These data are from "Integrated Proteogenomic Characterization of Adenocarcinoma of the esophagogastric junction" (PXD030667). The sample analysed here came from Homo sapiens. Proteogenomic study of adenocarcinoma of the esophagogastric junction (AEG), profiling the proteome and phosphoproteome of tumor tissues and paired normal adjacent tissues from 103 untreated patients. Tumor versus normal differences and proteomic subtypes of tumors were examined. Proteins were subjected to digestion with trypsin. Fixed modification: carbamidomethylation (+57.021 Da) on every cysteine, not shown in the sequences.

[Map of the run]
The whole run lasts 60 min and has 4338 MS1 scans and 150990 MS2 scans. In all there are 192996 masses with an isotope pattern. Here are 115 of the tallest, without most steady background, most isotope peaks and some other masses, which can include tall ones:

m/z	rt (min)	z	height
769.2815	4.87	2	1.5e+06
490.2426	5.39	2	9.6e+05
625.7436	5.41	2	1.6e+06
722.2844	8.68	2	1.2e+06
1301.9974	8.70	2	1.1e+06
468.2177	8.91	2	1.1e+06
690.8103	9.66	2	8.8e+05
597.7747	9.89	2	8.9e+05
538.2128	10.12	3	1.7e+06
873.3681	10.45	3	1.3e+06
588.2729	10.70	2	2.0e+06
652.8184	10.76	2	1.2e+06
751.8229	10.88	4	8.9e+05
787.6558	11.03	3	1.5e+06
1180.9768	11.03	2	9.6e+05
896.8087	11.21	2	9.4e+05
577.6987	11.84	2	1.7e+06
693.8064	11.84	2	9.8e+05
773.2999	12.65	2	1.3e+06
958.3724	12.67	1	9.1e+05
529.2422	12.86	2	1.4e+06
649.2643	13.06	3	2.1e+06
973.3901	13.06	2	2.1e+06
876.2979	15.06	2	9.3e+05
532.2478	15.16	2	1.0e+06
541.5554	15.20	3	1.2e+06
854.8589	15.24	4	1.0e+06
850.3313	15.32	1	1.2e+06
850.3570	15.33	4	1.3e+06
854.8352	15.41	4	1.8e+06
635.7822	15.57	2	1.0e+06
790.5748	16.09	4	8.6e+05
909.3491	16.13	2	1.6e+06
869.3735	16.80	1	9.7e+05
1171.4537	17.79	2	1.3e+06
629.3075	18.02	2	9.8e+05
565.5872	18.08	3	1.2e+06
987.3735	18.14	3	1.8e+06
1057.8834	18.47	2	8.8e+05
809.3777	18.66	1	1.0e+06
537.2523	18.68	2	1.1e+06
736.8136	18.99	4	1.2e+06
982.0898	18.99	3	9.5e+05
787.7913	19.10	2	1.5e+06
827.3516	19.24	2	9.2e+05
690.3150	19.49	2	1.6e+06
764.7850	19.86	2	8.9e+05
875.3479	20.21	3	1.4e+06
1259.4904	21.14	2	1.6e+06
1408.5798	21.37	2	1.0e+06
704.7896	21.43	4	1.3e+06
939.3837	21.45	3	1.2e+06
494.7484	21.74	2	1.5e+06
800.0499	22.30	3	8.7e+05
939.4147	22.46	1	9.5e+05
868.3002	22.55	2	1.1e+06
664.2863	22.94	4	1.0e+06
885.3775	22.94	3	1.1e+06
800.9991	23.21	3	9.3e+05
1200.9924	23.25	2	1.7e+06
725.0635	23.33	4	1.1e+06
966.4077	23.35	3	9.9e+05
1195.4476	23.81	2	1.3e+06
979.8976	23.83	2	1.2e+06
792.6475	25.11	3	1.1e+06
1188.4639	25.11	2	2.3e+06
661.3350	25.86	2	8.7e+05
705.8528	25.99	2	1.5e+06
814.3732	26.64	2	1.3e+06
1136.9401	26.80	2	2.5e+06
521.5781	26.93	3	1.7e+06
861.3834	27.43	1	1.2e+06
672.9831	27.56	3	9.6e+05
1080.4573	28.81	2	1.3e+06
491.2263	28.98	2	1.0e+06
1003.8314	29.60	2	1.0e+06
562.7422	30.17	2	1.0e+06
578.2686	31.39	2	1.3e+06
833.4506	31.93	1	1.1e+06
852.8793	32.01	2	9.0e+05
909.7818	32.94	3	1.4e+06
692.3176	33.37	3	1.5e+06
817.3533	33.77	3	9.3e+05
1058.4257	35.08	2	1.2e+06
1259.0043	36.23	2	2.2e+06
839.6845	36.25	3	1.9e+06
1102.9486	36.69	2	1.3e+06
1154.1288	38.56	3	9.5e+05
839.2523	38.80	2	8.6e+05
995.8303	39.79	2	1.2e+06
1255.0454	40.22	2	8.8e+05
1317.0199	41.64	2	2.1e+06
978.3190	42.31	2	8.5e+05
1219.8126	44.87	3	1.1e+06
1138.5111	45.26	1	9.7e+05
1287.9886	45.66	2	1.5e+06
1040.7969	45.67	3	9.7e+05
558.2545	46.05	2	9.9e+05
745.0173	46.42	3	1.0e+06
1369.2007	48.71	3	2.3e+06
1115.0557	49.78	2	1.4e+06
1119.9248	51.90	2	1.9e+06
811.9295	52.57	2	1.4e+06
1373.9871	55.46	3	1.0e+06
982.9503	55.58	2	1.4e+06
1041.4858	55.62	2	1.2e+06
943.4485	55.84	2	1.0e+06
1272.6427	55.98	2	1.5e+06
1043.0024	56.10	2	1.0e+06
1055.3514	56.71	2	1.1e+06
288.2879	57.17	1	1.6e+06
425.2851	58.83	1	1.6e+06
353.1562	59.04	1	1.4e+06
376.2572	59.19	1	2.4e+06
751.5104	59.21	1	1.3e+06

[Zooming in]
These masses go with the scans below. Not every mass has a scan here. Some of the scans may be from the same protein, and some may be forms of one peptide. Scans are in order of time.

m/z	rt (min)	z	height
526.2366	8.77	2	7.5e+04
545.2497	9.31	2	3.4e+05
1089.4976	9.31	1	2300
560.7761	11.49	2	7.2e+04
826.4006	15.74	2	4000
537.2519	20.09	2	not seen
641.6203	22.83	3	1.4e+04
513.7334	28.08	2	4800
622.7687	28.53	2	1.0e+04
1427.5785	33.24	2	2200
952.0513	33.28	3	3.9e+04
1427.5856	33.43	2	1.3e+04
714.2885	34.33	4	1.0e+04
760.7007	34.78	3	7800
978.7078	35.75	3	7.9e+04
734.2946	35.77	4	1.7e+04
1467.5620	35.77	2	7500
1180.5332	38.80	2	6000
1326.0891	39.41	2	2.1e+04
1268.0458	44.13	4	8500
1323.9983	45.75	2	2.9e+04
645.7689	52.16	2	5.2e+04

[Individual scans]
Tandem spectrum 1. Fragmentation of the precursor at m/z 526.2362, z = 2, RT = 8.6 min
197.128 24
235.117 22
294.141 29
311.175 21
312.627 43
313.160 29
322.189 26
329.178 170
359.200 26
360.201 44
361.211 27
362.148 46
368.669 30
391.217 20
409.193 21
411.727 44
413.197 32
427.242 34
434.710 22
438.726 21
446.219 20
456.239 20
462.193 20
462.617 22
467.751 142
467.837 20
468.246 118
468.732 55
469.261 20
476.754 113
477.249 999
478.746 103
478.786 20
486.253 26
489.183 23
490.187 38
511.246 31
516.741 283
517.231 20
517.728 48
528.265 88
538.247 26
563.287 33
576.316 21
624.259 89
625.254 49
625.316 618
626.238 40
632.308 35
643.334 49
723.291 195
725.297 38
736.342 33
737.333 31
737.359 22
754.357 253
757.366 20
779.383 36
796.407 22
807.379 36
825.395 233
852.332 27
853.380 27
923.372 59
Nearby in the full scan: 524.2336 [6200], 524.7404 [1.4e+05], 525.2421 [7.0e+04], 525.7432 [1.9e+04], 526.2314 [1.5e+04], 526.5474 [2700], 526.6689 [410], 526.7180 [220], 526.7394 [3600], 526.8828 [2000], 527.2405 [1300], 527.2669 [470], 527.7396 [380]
Peak assignments: {"235.117": "int PH", "313.160": "y5-H3PO4^2+", "322.189": "y2", "329.178": "b3", "362.148": "y5^2+", "413.197": "y7-H3PO4^2+", "462.193": "y7^2+", "477.249": "precursor-H3PO4^2+", "489.183": "y3", "517.231": "precursor-H2O^2+", "517.728": "precursor-NH3^2+", "528.265": "y4-H3PO4", "563.287": "b5", "625.316": "y5-H3PO4", "626.238": "y4", "632.308": "b6-H3PO4", "723.291": "y5", "754.357": "y6-H3PO4", "779.383": "b7-H3PO4", "825.395": "y7-H3PO4", "852.332": "y6", "923.372": "y7"}
Best match: KAEPHS(+79.97)FR, confident

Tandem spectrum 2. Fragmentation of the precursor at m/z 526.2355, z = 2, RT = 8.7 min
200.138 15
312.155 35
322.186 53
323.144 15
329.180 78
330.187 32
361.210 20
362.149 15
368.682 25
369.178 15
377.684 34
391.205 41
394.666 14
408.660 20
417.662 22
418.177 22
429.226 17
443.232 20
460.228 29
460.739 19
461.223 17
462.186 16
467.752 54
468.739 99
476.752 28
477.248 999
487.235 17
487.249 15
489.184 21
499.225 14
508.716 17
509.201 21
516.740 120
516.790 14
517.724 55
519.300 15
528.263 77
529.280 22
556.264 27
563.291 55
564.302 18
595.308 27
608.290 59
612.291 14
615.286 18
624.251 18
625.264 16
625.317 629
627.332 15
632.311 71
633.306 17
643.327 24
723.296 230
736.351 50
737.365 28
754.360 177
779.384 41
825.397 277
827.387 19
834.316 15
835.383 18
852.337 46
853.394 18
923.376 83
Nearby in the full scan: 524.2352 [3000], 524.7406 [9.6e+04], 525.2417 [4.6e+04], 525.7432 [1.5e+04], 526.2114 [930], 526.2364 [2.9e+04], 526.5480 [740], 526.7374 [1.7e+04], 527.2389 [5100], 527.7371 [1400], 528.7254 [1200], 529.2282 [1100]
Same precursor as scan 1 and at about the same time. The peaks in common include scan 1's b5, y2, y3, y5, y5^2+, y6, y7 and y7^2+.
Peak assignments: {"200.138": "b2", "312.155": "b3-NH3", "322.186": "y2", "329.180": "b3", "362.149": "y5^2+", "377.684": "y6-H3PO4^2+", "391.205": "y3-H3PO4", "417.662": "y6-H2O^2+", "462.186": "y7^2+", "477.248": "precursor-H3PO4^2+", "489.184": "y3", "517.724": "precursor-NH3^2+", "528.263": "y4-H3PO4", "563.291": "b5", "625.317": "y5-H3PO4", "632.311": "b6-H3PO4", "723.296": "y5", "754.360": "y6-H3PO4", "779.384": "b7-H3PO4", "825.397": "y7-H3PO4", "852.337": "y6", "923.376": "y7"}
Best match: KAEPHS(+79.97)FR, confident

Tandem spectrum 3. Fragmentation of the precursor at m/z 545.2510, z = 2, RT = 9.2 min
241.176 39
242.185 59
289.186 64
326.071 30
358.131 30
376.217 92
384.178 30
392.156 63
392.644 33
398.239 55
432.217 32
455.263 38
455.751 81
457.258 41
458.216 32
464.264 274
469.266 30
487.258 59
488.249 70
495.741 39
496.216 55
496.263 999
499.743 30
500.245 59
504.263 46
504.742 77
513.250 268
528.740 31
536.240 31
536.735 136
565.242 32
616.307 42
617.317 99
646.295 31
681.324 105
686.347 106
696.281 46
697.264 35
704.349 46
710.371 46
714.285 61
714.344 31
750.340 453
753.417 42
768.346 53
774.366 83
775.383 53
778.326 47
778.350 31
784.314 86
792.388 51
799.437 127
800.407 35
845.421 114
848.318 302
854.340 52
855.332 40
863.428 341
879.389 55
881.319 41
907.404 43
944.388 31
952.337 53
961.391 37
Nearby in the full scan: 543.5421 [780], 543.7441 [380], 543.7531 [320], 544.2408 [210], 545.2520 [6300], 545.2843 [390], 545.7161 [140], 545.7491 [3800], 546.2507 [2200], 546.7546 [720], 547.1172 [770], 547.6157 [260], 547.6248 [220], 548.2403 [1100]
Peak assignments: {"242.185": "b2", "289.186": "y3", "326.071": "int S(+79.97)SA", "376.217": "y4", "392.156": "b3-NH3", "392.644": "b7-NH3^2+", "398.239": "b4-H3PO4", "432.217": "y9-H3PO4^2+", "496.216": "b4", "496.263": "precursor-H3PO4^2+", "513.250": "precursor-CH4SO^2+", "536.240": "precursor-H2O^2+", "536.735": "precursor-NH3^2+", "616.307": "b6-H3PO4", "617.317": "y7-CH4SO", "681.324": "y7", "696.281": "b6-H2O", "697.264": "b6-NH3", "714.285": "b6", "750.340": "y8-H3PO4", "784.314": "y8-CH4SO", "845.421": "b9-H3PO4", "848.318": "y8", "854.340": "b8-H2O", "855.332": "b8-NH3", "863.428": "y9-H3PO4", "879.389": "b9-CH4SO", "961.391": "y9"}
Best match: KLS(+79.97)SAM(+15.99)SAAK, fairly confident; KLSS(+79.97)AM(+15.99)SAAK, doubtful

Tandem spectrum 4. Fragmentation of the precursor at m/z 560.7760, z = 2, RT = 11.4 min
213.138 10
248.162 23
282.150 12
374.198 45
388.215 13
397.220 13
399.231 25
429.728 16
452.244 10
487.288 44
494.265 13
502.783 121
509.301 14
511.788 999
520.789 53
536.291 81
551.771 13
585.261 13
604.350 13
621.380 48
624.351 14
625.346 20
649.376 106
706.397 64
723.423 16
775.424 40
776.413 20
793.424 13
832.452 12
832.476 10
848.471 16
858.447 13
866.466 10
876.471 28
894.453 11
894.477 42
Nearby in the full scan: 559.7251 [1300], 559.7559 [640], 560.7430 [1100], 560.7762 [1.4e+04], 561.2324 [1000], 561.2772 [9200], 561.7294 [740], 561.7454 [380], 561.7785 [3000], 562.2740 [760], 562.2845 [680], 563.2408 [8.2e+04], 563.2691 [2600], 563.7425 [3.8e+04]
Peak assignments: {"248.162": "y2", "374.198": "y4-H3PO4", "388.215": "b7-H3PO4^2+", "399.231": "b3", "487.288": "y5-H3PO4", "511.788": "precursor-H3PO4^2+", "536.291": "b4", "551.771": "precursor-H2O^2+", "585.261": "y5", "621.380": "a5", "649.376": "b5", "706.397": "b6", "775.424": "b7-H3PO4", "866.466": "y8-H3PO4", "876.471": "b8-H3PO4"}
Best match: RIEHLGS(+79.97)TK, leaning; RIEHLGST(+79.97)K, doubtful

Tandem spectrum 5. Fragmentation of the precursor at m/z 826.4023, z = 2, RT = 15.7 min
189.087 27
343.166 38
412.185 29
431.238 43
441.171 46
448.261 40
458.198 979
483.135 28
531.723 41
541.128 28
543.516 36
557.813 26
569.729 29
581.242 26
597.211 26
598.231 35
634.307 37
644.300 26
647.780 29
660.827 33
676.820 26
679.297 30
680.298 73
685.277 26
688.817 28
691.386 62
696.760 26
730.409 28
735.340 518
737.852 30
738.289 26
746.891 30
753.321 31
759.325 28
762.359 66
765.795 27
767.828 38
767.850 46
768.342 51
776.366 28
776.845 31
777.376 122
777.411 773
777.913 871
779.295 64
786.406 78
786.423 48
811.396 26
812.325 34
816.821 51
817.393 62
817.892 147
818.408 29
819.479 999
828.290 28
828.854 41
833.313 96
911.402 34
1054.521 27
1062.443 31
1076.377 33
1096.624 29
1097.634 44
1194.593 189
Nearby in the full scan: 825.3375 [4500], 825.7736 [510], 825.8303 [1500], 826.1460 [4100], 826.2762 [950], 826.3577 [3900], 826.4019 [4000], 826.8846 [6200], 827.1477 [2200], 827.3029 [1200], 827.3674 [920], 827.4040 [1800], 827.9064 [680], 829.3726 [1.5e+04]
Peak assignments: {"343.166": "b3", "441.171": "b4-NH3", "448.261": "int PPPR", "458.198": "b4", "735.340": "b7-H3PO4", "777.411": "precursor-H3PO4^2+", "777.913": "precursor-H3PO4^2+ isotope", "817.393": "precursor-H2O^2+", "817.892": "precursor-NH3^2+", "819.479": "y7", "833.313": "b7", "1096.624": "y10-H3PO4", "1194.593": "y10"}
Best match: RGEDPPT(+79.97)PPPRPQK, tentative

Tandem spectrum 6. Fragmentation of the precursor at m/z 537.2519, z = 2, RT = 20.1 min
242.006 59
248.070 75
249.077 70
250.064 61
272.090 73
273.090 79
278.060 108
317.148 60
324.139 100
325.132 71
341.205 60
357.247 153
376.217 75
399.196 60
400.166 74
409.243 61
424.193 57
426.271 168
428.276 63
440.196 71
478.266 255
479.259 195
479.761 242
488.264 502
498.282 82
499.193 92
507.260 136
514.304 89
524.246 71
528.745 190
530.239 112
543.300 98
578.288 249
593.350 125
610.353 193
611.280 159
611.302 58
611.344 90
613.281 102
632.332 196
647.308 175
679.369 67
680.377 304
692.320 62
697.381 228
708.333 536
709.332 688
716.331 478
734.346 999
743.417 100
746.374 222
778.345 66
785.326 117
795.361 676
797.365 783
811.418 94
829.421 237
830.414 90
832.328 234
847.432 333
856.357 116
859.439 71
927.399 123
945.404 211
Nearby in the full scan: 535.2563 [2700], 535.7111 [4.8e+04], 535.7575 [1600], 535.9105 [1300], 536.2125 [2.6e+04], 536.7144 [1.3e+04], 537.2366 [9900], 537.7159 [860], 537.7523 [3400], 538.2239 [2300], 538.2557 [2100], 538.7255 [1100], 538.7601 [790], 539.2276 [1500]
Against scan 3, the neutral mass is about 16.00 Da lighter. The peaks in common include scan 3's y4. Shifted by that mass: that scan's y8 to 832.328, y9 to 945.404.
Peak assignments: {"376.217": "y4", "488.264": "precursor-H3PO4^2+", "507.260": "y5", "528.745": "precursor-NH3^2+", "578.288": "y6", "647.308": "y7-H3PO4", "734.346": "y8-H3PO4", "785.326": "b7", "829.421": "b9-H3PO4", "832.328": "y8", "847.432": "y9-H3PO4", "856.357": "b8", "927.399": "b9", "945.404": "y9"}
Best match: KLSS(+79.97)AMSAAK, fairly confident; KLS(+79.97)SAMSAAK, doubtful

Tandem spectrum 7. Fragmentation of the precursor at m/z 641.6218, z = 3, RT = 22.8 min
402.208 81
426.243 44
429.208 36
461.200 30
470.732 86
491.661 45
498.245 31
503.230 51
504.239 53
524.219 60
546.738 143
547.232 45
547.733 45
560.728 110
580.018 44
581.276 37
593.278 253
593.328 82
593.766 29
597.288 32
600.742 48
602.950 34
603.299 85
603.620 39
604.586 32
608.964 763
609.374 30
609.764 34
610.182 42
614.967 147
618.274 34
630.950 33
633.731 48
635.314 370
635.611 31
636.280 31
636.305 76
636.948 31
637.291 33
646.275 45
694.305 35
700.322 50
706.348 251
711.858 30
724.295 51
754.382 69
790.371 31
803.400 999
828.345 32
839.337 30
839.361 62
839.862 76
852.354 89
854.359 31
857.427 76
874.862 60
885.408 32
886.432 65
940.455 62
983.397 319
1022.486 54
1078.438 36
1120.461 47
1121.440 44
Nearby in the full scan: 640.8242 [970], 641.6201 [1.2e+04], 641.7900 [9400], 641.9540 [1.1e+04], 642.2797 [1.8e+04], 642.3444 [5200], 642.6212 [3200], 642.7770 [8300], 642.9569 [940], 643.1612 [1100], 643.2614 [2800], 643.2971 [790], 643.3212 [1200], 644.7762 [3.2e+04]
Peak assignments: {"402.208": "y7^2+", "426.243": "b4-H3PO4", "429.208": "int PAPY", "461.200": "int APYE", "470.732": "y8^2+", "524.219": "b4", "560.728": "b9^2+", "600.742": "b10-NH3^2+", "608.964": "precursor-H3PO4^3+", "618.274": "y5-NH3", "635.314": "y5", "635.611": "precursor-H2O^3+", "700.322": "y12^2+", "706.348": "y6", "724.295": "b6", "754.382": "b7-H3PO4", "790.371": "b14-H3PO4^2+", "803.400": "y7", "839.361": "b14^2+", "839.862": "b14^2+ isotope", "852.354": "b7", "874.862": "b15^2+", "885.408": "b8-H3PO4", "940.455": "y8", "983.397": "b8", "1022.486": "b9-H3PO4", "1120.461": "b9"}
Best match: LRSS(+79.97)AEQMHPAPYEAR, leaning; LRS(+79.97)SAEQMHPAPYEAR, doubtful

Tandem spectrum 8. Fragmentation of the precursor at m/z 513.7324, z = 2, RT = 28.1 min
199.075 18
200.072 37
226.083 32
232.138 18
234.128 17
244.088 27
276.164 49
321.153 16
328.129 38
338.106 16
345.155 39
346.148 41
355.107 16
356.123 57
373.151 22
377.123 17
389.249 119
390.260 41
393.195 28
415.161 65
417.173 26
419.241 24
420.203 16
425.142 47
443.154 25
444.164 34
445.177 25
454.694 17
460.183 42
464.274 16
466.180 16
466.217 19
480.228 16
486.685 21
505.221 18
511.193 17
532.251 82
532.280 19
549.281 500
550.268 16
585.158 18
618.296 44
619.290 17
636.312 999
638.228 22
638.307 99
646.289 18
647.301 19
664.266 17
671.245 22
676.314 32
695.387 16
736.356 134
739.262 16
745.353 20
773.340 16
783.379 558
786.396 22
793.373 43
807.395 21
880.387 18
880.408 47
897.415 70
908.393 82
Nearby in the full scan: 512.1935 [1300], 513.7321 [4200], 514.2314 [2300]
Peak assignments: {"226.083": "b2-H2O", "276.164": "y2", "373.151": "b3-H2O", "389.249": "y3", "460.183": "b4-H2O", "505.221": "precursor-NH3^2+", "532.251": "y4-NH3", "549.281": "y4", "618.296": "y5-H2O", "619.290": "y5-NH3", "636.312": "y5", "638.228": "b5", "783.379": "y6", "880.408": "y7-NH3", "897.415": "y7"}
Best match: ENFSCLTR, confident

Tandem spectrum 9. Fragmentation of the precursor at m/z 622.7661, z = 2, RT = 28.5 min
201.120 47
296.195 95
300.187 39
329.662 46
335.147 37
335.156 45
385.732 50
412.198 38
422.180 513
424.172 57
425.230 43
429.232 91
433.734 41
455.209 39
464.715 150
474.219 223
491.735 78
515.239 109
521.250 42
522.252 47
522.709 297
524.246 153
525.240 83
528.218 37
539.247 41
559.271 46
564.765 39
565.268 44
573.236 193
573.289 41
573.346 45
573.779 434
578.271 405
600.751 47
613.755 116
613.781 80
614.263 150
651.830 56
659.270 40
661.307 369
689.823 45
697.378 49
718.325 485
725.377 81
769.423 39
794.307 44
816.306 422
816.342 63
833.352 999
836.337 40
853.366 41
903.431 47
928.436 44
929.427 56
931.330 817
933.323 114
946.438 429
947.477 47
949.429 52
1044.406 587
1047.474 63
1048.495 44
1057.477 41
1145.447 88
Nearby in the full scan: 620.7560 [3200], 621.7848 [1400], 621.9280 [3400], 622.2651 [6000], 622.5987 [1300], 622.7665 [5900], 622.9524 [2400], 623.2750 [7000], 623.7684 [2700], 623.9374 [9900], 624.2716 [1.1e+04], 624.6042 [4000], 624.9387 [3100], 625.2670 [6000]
Peak assignments: {"201.120": "b2", "296.195": "b3-H2O", "335.147": "y2", "422.180": "y3", "429.232": "b4", "521.250": "y4", "522.709": "y9^2+", "524.246": "y10-H3PO4^2+", "573.236": "y10^2+", "573.779": "precursor-H3PO4^2+", "578.271": "y5", "613.755": "precursor-H2O^2+", "614.263": "precursor-NH3^2+", "661.307": "y6-H3PO4", "718.325": "y7-H3PO4", "725.377": "b8-H3PO4", "816.306": "y7", "833.352": "y8-H3PO4", "931.330": "y8", "946.438": "y9-H3PO4", "1044.406": "y9", "1047.474": "y10-H3PO4", "1145.447": "y10"}
Best match: VTIDGT(+79.97)GVSCR, confident

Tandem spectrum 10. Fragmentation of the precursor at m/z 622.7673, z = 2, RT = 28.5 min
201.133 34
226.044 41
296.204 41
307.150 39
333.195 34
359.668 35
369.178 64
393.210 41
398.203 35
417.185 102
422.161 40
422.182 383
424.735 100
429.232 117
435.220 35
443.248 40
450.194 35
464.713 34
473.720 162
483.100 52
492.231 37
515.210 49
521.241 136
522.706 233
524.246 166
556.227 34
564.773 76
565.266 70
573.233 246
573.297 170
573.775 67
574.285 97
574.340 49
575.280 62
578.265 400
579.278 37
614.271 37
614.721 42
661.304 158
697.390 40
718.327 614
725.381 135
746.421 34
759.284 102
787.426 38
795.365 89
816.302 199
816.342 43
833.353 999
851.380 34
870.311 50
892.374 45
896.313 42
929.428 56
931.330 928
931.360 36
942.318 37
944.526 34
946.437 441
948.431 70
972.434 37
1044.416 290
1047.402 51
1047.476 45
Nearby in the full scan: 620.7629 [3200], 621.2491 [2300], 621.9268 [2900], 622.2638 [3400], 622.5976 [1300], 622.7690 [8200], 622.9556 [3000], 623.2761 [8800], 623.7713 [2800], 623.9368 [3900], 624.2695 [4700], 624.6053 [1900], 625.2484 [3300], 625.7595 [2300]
Same precursor as scan 9 and at about the same time. Shared peaks include scan 9's y3, y4, y5, y7, y8, y9, y9^2+ and y10^2+.
Peak assignments: {"359.668": "y7-H3PO4^2+", "417.185": "y8-H3PO4^2+", "422.182": "y3", "429.232": "b4", "473.720": "y9-H3PO4^2+", "521.241": "y4", "522.706": "y9^2+", "524.246": "y10-H3PO4^2+", "573.233": "y10^2+", "573.775": "precursor-H3PO4^2+", "578.265": "y5", "661.304": "y6-H3PO4", "718.327": "y7-H3PO4", "725.381": "b8-H3PO4", "759.284": "y6", "816.302": "y7", "833.353": "y8-H3PO4", "892.374": "b9-H2O", "931.330": "y8", "946.437": "y9-H3PO4", "972.434": "b10-H3PO4", "1044.416": "y9", "1047.476": "y10-H3PO4"}
Best match: VTIDGT(+79.97)GVSCR, confident

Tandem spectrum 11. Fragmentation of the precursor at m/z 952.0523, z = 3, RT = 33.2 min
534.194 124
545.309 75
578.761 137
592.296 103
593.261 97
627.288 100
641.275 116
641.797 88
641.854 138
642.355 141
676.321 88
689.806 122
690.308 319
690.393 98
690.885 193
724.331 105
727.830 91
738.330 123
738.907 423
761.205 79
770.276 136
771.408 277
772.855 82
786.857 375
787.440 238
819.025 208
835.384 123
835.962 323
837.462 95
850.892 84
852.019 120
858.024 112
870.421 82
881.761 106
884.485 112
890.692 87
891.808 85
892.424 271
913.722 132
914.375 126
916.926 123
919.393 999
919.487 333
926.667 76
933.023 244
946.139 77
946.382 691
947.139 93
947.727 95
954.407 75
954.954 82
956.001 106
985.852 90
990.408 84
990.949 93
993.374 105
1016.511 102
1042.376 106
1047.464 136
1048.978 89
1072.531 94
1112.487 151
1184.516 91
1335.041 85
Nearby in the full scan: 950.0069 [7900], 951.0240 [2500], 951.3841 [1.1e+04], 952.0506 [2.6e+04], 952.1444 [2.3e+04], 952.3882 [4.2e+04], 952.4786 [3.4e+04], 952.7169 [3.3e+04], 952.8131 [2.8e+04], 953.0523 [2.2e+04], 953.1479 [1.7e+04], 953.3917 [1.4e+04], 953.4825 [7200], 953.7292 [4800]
Peak assignments: {"534.194": "b4-H3PO4", "761.205": "b5", "771.408": "y7", "786.857": "y14-H2O^2+", "850.892": "y15-H2O^2+", "891.808": "b13^2+", "916.926": "y16^2+", "919.393": "precursor-H3PO4^3+", "946.382": "precursor-NH3^3+", "993.374": "b16-H3PO4^2+", "1042.376": "b16^2+", "1047.464": "y18^2+", "1072.531": "y10", "1184.516": "y20-H2O^2+"}
Best match: WDS(+79.97)YENFNQHHEDSVDGSLTHTR, tentative; WDSY(+79.97)ENFNQHHEDSVDGSLTHTR, doubtful

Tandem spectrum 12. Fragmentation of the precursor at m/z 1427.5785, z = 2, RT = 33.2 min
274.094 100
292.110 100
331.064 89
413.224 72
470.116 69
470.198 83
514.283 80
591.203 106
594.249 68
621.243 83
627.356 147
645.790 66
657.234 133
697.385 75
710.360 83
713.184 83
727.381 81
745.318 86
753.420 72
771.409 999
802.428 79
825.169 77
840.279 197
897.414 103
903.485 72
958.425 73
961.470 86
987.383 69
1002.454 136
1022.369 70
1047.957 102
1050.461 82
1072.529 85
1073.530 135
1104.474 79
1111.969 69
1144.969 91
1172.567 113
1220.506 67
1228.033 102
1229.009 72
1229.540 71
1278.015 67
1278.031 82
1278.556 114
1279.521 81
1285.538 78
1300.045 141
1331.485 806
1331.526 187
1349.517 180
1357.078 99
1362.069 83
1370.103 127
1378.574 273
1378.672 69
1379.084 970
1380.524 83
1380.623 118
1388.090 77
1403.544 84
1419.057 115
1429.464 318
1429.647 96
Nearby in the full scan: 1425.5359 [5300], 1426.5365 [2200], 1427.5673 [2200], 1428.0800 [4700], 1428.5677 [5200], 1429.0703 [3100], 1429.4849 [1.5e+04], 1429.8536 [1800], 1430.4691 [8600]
Peak assignments: {"413.224": "y3", "627.356": "y5", "771.409": "y7", "1072.529": "y10", "1228.033": "y21-H3PO4^2+", "1285.538": "y22-H3PO4^2+", "1331.526": "b22-H2O^2+", "1378.574": "precursor-H3PO4^2+", "1419.057": "precursor-NH3^2+"}
Best match: WDS(+79.97)YENFNQHHEDSVDGSLTHTR, tentative; WDSYENFNQHHEDS(+79.97)VDGSLTHTR, tentative

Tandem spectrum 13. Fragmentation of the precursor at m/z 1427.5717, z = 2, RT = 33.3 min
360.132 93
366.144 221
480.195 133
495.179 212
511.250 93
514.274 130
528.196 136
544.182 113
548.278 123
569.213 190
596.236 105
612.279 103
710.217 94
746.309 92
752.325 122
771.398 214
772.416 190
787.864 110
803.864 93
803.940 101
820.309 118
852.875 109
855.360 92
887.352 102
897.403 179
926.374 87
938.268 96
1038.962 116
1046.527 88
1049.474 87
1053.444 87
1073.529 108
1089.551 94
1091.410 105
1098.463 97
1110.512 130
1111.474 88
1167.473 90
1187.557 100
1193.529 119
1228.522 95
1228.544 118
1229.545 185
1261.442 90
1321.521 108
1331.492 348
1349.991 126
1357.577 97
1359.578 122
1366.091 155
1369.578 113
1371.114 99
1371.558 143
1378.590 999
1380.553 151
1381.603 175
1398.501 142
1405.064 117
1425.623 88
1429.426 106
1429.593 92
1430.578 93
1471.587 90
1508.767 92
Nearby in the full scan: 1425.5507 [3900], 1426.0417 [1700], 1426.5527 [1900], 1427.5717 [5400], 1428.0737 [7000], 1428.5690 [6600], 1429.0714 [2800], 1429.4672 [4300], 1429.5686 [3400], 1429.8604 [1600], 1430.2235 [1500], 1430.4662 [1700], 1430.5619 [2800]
Peak assignments: {"514.274": "y4", "771.398": "y7", "1038.962": "y18-NH3^2+", "1187.557": "y11", "1193.529": "y20^2+", "1331.492": "b22-H2O^2+", "1378.590": "precursor-H3PO4^2+"}
Best match: WDS(+79.97)YENFNQHHEDSVDGSLTHTR, doubtful; WDSYENFNQHHEDS(+79.97)VDGSLTHTR, doubtful

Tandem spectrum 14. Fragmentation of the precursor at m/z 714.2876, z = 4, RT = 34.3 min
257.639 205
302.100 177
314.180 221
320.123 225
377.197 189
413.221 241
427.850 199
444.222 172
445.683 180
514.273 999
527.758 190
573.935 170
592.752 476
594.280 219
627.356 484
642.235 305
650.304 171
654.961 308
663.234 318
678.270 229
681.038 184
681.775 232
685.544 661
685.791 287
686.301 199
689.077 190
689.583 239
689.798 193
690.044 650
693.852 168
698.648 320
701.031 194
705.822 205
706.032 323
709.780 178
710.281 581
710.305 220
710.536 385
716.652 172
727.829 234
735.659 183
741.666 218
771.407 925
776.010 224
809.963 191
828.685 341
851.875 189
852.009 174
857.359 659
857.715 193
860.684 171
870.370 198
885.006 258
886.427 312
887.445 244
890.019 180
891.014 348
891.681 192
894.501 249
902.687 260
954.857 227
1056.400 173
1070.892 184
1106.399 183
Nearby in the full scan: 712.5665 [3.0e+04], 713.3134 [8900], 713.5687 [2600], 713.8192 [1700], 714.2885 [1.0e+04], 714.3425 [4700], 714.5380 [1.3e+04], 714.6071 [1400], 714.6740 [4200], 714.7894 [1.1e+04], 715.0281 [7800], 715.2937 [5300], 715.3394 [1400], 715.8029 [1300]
Peak assignments: {"257.639": "y4^2+", "314.180": "y5^2+", "377.197": "y7-H2O^2+", "413.221": "y3", "514.273": "y4", "527.758": "y10-H2O^2+", "594.280": "y11^2+", "627.356": "y5", "650.304": "y12-NH3^2+", "663.234": "b5-H3PO4", "689.798": "precursor-H3PO4^4+", "698.648": "y18^3+", "709.780": "precursor-H2O^4+", "741.666": "y19^3+", "771.407": "y7", "886.427": "y8", "890.019": "y22^3+", "1070.892": "b17^2+"}
Best match: WDS(+79.97)YENFNQHHEDSVDGSLTHTR, tentative; WDSYENFNQHHEDS(+79.97)VDGSLTHTR, doubtful; WDSY(+79.97)ENFNQHHEDSVDGSLTHTR, doubtful

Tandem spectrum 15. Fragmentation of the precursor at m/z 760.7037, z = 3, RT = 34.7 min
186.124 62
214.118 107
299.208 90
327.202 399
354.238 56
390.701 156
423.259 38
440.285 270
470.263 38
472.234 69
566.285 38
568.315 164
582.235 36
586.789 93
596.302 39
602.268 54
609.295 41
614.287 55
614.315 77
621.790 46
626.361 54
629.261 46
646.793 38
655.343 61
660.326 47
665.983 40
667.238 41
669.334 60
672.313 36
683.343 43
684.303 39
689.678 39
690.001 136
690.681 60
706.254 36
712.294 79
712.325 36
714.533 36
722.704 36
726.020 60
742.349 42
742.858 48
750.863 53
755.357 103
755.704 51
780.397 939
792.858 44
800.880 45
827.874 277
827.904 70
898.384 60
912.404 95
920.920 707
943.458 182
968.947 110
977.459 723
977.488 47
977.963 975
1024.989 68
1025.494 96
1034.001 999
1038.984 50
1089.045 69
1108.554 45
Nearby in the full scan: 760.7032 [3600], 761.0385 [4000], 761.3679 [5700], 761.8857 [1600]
Peak assignments: {"186.124": "a2", "214.118": "b2", "299.208": "a3", "327.202": "b3", "390.701": "y7^2+", "423.259": "b4-NH3", "440.285": "b4", "472.234": "y8^2+", "568.315": "y5", "586.789": "y10^2+", "596.302": "b11-H2O^2+", "621.790": "y11-NH3^2+", "626.361": "b5", "660.326": "b12-H2O^2+", "669.334": "b12^2+", "683.343": "y6", "742.349": "y13^2+", "750.863": "b13^2+", "780.397": "y7", "827.874": "y15^2+", "912.404": "y16-NH3^2+", "920.920": "y16^2+", "943.458": "y8", "968.947": "y17-NH3^2+", "977.459": "y17^2+", "977.963": "y17^2+ isotope", "1024.989": "y18-H2O^2+", "1025.494": "y18-NH3^2+", "1034.001": "y18^2+", "1108.554": "b10"}
Best match: NVIIWGNHSSTQYPDVNHAK, confident

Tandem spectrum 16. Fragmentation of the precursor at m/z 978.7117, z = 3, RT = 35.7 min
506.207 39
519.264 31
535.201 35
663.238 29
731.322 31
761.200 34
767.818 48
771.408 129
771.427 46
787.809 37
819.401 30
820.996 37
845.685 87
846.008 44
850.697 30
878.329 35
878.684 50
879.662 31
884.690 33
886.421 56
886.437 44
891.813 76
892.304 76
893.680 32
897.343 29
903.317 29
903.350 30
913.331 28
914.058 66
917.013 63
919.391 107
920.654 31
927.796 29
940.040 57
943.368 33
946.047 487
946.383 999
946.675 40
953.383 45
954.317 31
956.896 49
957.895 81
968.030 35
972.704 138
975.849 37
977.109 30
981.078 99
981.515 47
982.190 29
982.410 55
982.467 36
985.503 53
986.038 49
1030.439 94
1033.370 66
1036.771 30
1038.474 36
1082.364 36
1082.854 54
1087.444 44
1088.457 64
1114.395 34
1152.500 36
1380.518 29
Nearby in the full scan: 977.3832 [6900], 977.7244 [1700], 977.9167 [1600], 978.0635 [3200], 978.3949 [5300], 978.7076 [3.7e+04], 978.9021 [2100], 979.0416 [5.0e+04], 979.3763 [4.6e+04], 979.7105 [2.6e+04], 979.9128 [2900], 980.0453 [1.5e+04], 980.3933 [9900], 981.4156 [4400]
Peak assignments: {"663.238": "b5-H3PO4", "771.408": "y7", "886.437": "y8", "891.813": "b13^2+", "946.047": "precursor-H3PO4^3+", "946.383": "precursor-H3PO4^3+ isotope", "956.896": "y16^2+", "972.704": "precursor-H2O^3+", "975.849": "b15-H3PO4^2+", "985.503": "y9", "1030.439": "y17^2+", "1033.370": "b16-H3PO4^2+", "1038.474": "y18-H3PO4^2+", "1082.364": "b16^2+", "1087.444": "y18^2+", "1152.500": "y10", "1380.518": "b22^2+"}
Best match: WDS(+79.97)YENFNQHHEDS(+79.97)VDGSLTHTR, leaning; WDSY(+79.97)ENFNQHHEDS(+79.97)VDGSLTHTR, doubtful

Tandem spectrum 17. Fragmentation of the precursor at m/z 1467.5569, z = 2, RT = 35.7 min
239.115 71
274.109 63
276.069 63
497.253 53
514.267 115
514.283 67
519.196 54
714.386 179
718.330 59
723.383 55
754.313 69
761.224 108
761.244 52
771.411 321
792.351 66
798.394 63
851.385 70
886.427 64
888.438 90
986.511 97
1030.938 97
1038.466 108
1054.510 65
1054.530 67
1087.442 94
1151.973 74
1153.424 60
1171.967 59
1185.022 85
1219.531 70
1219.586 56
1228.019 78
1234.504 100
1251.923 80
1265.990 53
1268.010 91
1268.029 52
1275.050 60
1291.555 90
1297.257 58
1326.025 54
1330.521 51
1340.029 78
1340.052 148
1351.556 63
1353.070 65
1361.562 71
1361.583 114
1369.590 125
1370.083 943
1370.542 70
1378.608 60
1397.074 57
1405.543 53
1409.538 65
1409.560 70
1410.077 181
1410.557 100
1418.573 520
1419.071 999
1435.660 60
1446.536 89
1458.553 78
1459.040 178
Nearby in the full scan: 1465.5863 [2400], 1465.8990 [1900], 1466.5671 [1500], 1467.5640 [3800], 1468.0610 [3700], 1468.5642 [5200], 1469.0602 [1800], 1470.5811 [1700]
Peak assignments: {"497.253": "y4-NH3", "514.267": "y4", "519.196": "int HHED", "714.386": "y6", "718.330": "y13-H3PO4^2+", "761.224": "b5", "771.411": "y7", "886.427": "y8", "1038.466": "y18-H3PO4^2+", "1054.530": "y10-H3PO4", "1087.442": "y18^2+", "1151.973": "y19^2+", "1268.029": "y21-H3PO4^2+", "1418.573": "precursor-H3PO4^2+", "1419.071": "precursor-H3PO4^2+ isotope", "1435.660": "y13-H3PO4", "1458.553": "precursor-H2O^2+", "1459.040": "precursor-NH3^2+"}
Best match: WDS(+79.97)YENFNQHHEDS(+79.97)VDGSLTHTR, leaning; WDSY(+79.97)ENFNQHHEDS(+79.97)VDGSLTHTR, doubtful

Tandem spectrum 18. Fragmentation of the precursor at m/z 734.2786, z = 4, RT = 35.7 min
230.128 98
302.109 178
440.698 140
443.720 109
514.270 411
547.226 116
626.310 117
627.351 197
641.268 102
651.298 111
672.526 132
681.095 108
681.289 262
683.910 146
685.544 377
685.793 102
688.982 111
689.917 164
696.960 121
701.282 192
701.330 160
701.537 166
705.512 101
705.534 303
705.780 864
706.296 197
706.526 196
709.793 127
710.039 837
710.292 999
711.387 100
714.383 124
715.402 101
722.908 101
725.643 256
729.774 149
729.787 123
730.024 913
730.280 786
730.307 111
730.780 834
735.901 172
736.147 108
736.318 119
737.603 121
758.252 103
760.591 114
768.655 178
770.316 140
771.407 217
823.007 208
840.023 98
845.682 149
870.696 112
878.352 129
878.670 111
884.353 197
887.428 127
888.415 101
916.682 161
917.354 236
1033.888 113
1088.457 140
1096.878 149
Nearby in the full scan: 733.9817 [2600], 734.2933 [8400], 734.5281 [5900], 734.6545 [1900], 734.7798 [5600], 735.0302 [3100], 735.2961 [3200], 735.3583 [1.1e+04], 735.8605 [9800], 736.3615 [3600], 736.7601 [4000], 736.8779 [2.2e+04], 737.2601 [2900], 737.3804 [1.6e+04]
Peak assignments: {"302.109": "b2", "443.720": "y8^2+", "514.270": "y4", "627.351": "y5", "709.793": "precursor-H3PO4^4+", "714.383": "y6", "729.787": "precursor-H2O^4+", "730.024": "precursor-NH3^4+", "730.280": "precursor-NH3^4+ isotope", "771.407": "y7", "878.352": "y21^3+", "916.682": "y22^3+"}
Best match: WDS(+79.97)YENFNQHHEDS(+79.97)VDGSLTHTR, leaning; WDSY(+79.97)ENFNQHHEDS(+79.97)VDGSLTHTR, doubtful; WDS(+79.97)Y(+79.97)ENFNQHHEDSVDGSLTHTR, doubtful

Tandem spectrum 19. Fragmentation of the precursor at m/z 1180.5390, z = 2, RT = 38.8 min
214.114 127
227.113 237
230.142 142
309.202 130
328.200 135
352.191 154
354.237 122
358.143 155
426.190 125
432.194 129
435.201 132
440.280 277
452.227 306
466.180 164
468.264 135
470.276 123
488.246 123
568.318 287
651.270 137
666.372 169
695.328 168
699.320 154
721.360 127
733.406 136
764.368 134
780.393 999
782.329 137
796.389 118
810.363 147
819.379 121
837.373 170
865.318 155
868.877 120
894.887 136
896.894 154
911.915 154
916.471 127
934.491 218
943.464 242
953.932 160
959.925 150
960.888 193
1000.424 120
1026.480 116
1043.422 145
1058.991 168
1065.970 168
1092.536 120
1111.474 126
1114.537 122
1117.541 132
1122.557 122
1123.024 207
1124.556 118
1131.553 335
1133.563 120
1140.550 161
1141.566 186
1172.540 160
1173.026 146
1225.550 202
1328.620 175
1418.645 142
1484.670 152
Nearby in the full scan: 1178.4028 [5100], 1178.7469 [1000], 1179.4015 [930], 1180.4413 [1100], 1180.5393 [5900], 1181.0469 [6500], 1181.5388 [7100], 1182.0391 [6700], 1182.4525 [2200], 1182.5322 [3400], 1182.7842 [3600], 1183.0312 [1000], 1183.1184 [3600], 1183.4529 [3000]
Relative to scan 15, this peptide measures about 79.97 Da heavier. Recurring here: that scan's b4, y5, y7 and y8. Moved by the same mass, divided by the ion's charge: scan 15's y13^2+ to 782.329, y16^2+ to 960.888.
Peak assignments: {"440.280": "b4", "452.227": "y4-NH3", "470.276": "int IIWG", "568.318": "y5", "666.372": "b6-NH3", "780.393": "y7", "782.329": "y13^2+", "896.894": "b15^2+", "911.915": "y16-H3PO4^2+", "916.471": "b8-H2O", "934.491": "b8", "943.464": "y8", "960.888": "y16^2+", "1114.537": "y19-H2O^2+", "1131.553": "precursor-H3PO4^2+", "1328.620": "y12-H3PO4"}
Best match: NVIIWGNHSS(+79.97)TQYPDVNHAK, tentative; NVIIWGNHS(+79.97)STQYPDVNHAK, doubtful; NVIIWGNHSST(+79.97)QYPDVNHAK, doubtful

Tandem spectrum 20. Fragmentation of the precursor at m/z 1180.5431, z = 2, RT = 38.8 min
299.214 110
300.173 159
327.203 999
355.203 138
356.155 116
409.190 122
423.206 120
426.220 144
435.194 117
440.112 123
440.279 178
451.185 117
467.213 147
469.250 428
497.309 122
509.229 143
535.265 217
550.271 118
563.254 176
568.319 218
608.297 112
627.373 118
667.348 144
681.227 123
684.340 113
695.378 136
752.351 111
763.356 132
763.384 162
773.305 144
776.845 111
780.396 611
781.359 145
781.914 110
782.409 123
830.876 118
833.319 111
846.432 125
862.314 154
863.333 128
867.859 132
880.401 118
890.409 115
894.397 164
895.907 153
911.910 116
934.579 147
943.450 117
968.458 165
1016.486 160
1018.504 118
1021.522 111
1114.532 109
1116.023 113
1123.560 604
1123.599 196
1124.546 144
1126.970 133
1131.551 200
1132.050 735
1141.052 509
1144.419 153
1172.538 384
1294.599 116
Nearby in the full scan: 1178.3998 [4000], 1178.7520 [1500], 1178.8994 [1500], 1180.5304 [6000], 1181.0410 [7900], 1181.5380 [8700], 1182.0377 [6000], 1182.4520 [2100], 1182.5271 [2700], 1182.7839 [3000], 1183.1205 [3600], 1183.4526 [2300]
Peak assignments: {"327.203": "b3", "355.203": "y3", "440.279": "b4", "469.250": "y4", "563.254": "int PDVNH", "568.319": "y5", "763.384": "y7-NH3", "780.396": "y7", "830.876": "b14-NH3^2+", "867.859": "y15^2+", "911.910": "y16-H3PO4^2+", "943.450": "y8", "968.458": "y17-H3PO4^2+", "1021.522": "b9", "1114.532": "y19-H2O^2+", "1131.551": "precursor-H3PO4^2+"}
Best match: NVIIWGNHSS(+79.97)TQYPDVNHAK, tentative; NVIIWGNHSST(+79.97)QYPDVNHAK, doubtful; NVIIWGNHS(+79.97)STQYPDVNHAK, doubtful

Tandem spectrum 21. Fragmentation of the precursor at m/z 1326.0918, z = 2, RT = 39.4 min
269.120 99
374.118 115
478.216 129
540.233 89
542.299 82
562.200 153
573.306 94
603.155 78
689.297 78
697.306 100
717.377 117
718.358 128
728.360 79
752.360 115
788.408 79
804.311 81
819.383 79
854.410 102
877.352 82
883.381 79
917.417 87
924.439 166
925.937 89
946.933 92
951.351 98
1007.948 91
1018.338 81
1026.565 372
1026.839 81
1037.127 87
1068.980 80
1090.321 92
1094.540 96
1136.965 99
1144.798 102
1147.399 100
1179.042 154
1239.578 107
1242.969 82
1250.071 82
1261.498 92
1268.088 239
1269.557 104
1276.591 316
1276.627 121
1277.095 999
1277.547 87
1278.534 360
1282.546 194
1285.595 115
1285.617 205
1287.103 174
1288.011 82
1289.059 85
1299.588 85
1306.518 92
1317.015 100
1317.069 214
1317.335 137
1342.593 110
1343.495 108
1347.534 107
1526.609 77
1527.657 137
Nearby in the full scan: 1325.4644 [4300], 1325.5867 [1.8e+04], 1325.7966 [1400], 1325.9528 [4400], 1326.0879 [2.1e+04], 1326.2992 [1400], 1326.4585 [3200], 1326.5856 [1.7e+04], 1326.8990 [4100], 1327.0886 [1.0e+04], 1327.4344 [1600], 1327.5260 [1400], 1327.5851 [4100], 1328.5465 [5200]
Peak assignments: {"924.439": "y8", "1094.540": "y10", "1239.578": "b14", "1277.095": "precursor-H3PO4^2+", "1317.069": "precursor-H2O^2+", "1527.657": "y13"}
Best match: ASSIPAAGTEPAADHT(+79.97)LGNSSGHYIF, doubtful; GPPDFS(+79.97)SDEEREPTPVLGSGAAAAGR as its M+1 isotope, doubtful; ASSIPAAGTEPAADHTLGNSS(+79.97)GHYIF, doubtful

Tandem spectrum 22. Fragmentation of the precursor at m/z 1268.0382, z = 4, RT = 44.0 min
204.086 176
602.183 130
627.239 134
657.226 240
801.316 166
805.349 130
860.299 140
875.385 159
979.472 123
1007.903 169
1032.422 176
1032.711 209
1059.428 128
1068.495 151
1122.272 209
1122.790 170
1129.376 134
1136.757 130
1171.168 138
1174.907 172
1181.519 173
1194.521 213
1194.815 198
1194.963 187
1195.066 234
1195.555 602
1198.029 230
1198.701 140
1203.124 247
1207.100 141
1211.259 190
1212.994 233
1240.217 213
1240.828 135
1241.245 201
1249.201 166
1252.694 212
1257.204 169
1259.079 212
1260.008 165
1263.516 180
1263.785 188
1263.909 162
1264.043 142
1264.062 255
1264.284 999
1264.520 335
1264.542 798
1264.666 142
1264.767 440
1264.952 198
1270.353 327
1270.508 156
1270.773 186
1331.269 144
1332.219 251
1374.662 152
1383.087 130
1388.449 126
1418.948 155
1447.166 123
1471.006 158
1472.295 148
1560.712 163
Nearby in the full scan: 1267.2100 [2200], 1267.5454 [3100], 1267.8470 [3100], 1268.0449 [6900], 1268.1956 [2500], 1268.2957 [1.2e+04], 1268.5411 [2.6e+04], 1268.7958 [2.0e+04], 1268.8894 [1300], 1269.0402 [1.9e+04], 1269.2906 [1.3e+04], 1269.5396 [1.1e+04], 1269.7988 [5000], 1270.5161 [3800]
Peak assignments: none
Best match: no reliable match

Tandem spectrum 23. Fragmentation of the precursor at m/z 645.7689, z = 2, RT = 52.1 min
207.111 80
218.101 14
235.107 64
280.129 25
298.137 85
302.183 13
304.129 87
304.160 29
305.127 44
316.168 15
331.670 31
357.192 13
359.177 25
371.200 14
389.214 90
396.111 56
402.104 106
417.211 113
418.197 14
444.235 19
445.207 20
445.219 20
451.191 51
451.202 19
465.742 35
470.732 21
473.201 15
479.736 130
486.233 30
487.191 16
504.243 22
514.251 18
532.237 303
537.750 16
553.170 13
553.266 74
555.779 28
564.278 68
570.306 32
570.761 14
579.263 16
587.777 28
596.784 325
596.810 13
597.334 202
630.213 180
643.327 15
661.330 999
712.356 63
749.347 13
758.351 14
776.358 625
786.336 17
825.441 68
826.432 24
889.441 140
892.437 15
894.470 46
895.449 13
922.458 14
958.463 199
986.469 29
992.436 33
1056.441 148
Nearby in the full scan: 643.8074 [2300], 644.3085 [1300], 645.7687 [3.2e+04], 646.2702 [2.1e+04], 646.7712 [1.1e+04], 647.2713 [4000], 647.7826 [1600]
Peak assignments: {"207.111": "a2", "235.107": "b2", "304.129": "b3-H3PO4", "304.160": "y2", "402.104": "b3", "417.211": "b4-H3PO4", "445.219": "y7^2+", "473.201": "int DPLM(+15.99)", "479.736": "y8-H3PO4^2+", "532.237": "b5-H3PO4", "553.266": "y9-H3PO4^2+", "564.278": "y4", "596.784": "precursor-H3PO4^2+", "597.334": "y5-CH4SO", "630.213": "b5", "643.327": "y5-H2O", "661.330": "y5", "712.356": "y6-CH4SO", "758.351": "y6-H2O", "776.358": "y6", "825.441": "y7-CH4SO", "889.441": "y7", "958.463": "y8-H3PO4", "992.436": "y8-CH4SO", "1056.441": "y8"}
Best match: SFS(+79.97)LDPLM(+15.99)ER, confident

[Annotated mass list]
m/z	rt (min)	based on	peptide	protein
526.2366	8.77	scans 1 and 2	KAEPHS(+79.97)FR	TNS2
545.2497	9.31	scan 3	KLS(+79.97)SAM(+15.99)SAAK (site uncertain)	MDH1
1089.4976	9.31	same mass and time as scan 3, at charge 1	KLS(+79.97)SAM(+15.99)SAAK (site uncertain)	MDH1
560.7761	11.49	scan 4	RIEHLGS(+79.97)TK (site uncertain)	TNS2
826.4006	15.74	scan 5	RGEDPPT(+79.97)PPPRPQK (uncertain)	REPS2, if the peptide is right
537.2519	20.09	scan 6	KLSS(+79.97)AMSAAK (site uncertain)	MDH1
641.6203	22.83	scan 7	LRSS(+79.97)AEQMHPAPYEAR (site uncertain)	REPS2
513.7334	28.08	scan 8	ENFSCLTR	MDH1
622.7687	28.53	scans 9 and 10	VTIDGT(+79.97)GVSCR	TNS2
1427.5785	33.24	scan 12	WDS(+79.97)YENFNQHHEDSVDGSLTHTR (site uncertain)	TNS2
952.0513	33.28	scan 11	WDS(+79.97)YENFNQHHEDSVDGSLTHTR (only a guess)	TNS2, if the peptide is right
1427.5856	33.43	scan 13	WDS(+79.97)YENFNQHHEDSVDGSLTHTR (only a guess)	TNS2, if the peptide is right
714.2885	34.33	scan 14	WDS(+79.97)YENFNQHHEDSVDGSLTHTR (site uncertain)	TNS2
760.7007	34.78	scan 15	NVIIWGNHSSTQYPDVNHAK	MDH1
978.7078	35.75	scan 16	WDS(+79.97)YENFNQHHEDS(+79.97)VDGSLTHTR (site uncertain)	TNS2
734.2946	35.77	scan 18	WDS(+79.97)YENFNQHHEDS(+79.97)VDGSLTHTR (site uncertain)	TNS2
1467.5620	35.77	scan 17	WDS(+79.97)YENFNQHHEDS(+79.97)VDGSLTHTR (site uncertain)	TNS2
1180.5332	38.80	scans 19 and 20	NVIIWGNHSS(+79.97)TQYPDVNHAK (site uncertain)	MDH1
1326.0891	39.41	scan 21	ASSIPAAGTEPAADHT(+79.97)LGNSSGHYIF (only a guess)	MALRD1, if the peptide is right
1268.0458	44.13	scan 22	unknown	-
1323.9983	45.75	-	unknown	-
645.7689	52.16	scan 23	SFS(+79.97)LDPLM(+15.99)ER	TNS2

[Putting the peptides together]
- Scans 1, 2, 4, 9, 10, 12, 14, 16, 17, 18 and 23: 5 peptides of Tensin-2 (TNS2, Q63HR2). These scans cover residues 28-35, 51-61, 96-104, 118-127 and 453-475 of its 1409 residues. Scans 11 and 13 may belong here too.
- Scans 3, 6, 8, 15, 19 and 20: 3 peptides of Malate dehydrogenase, cytoplasmic (MDH1, P40925). These scans cover residues 150-157, 180-199 and 239-248 of its 334 residues.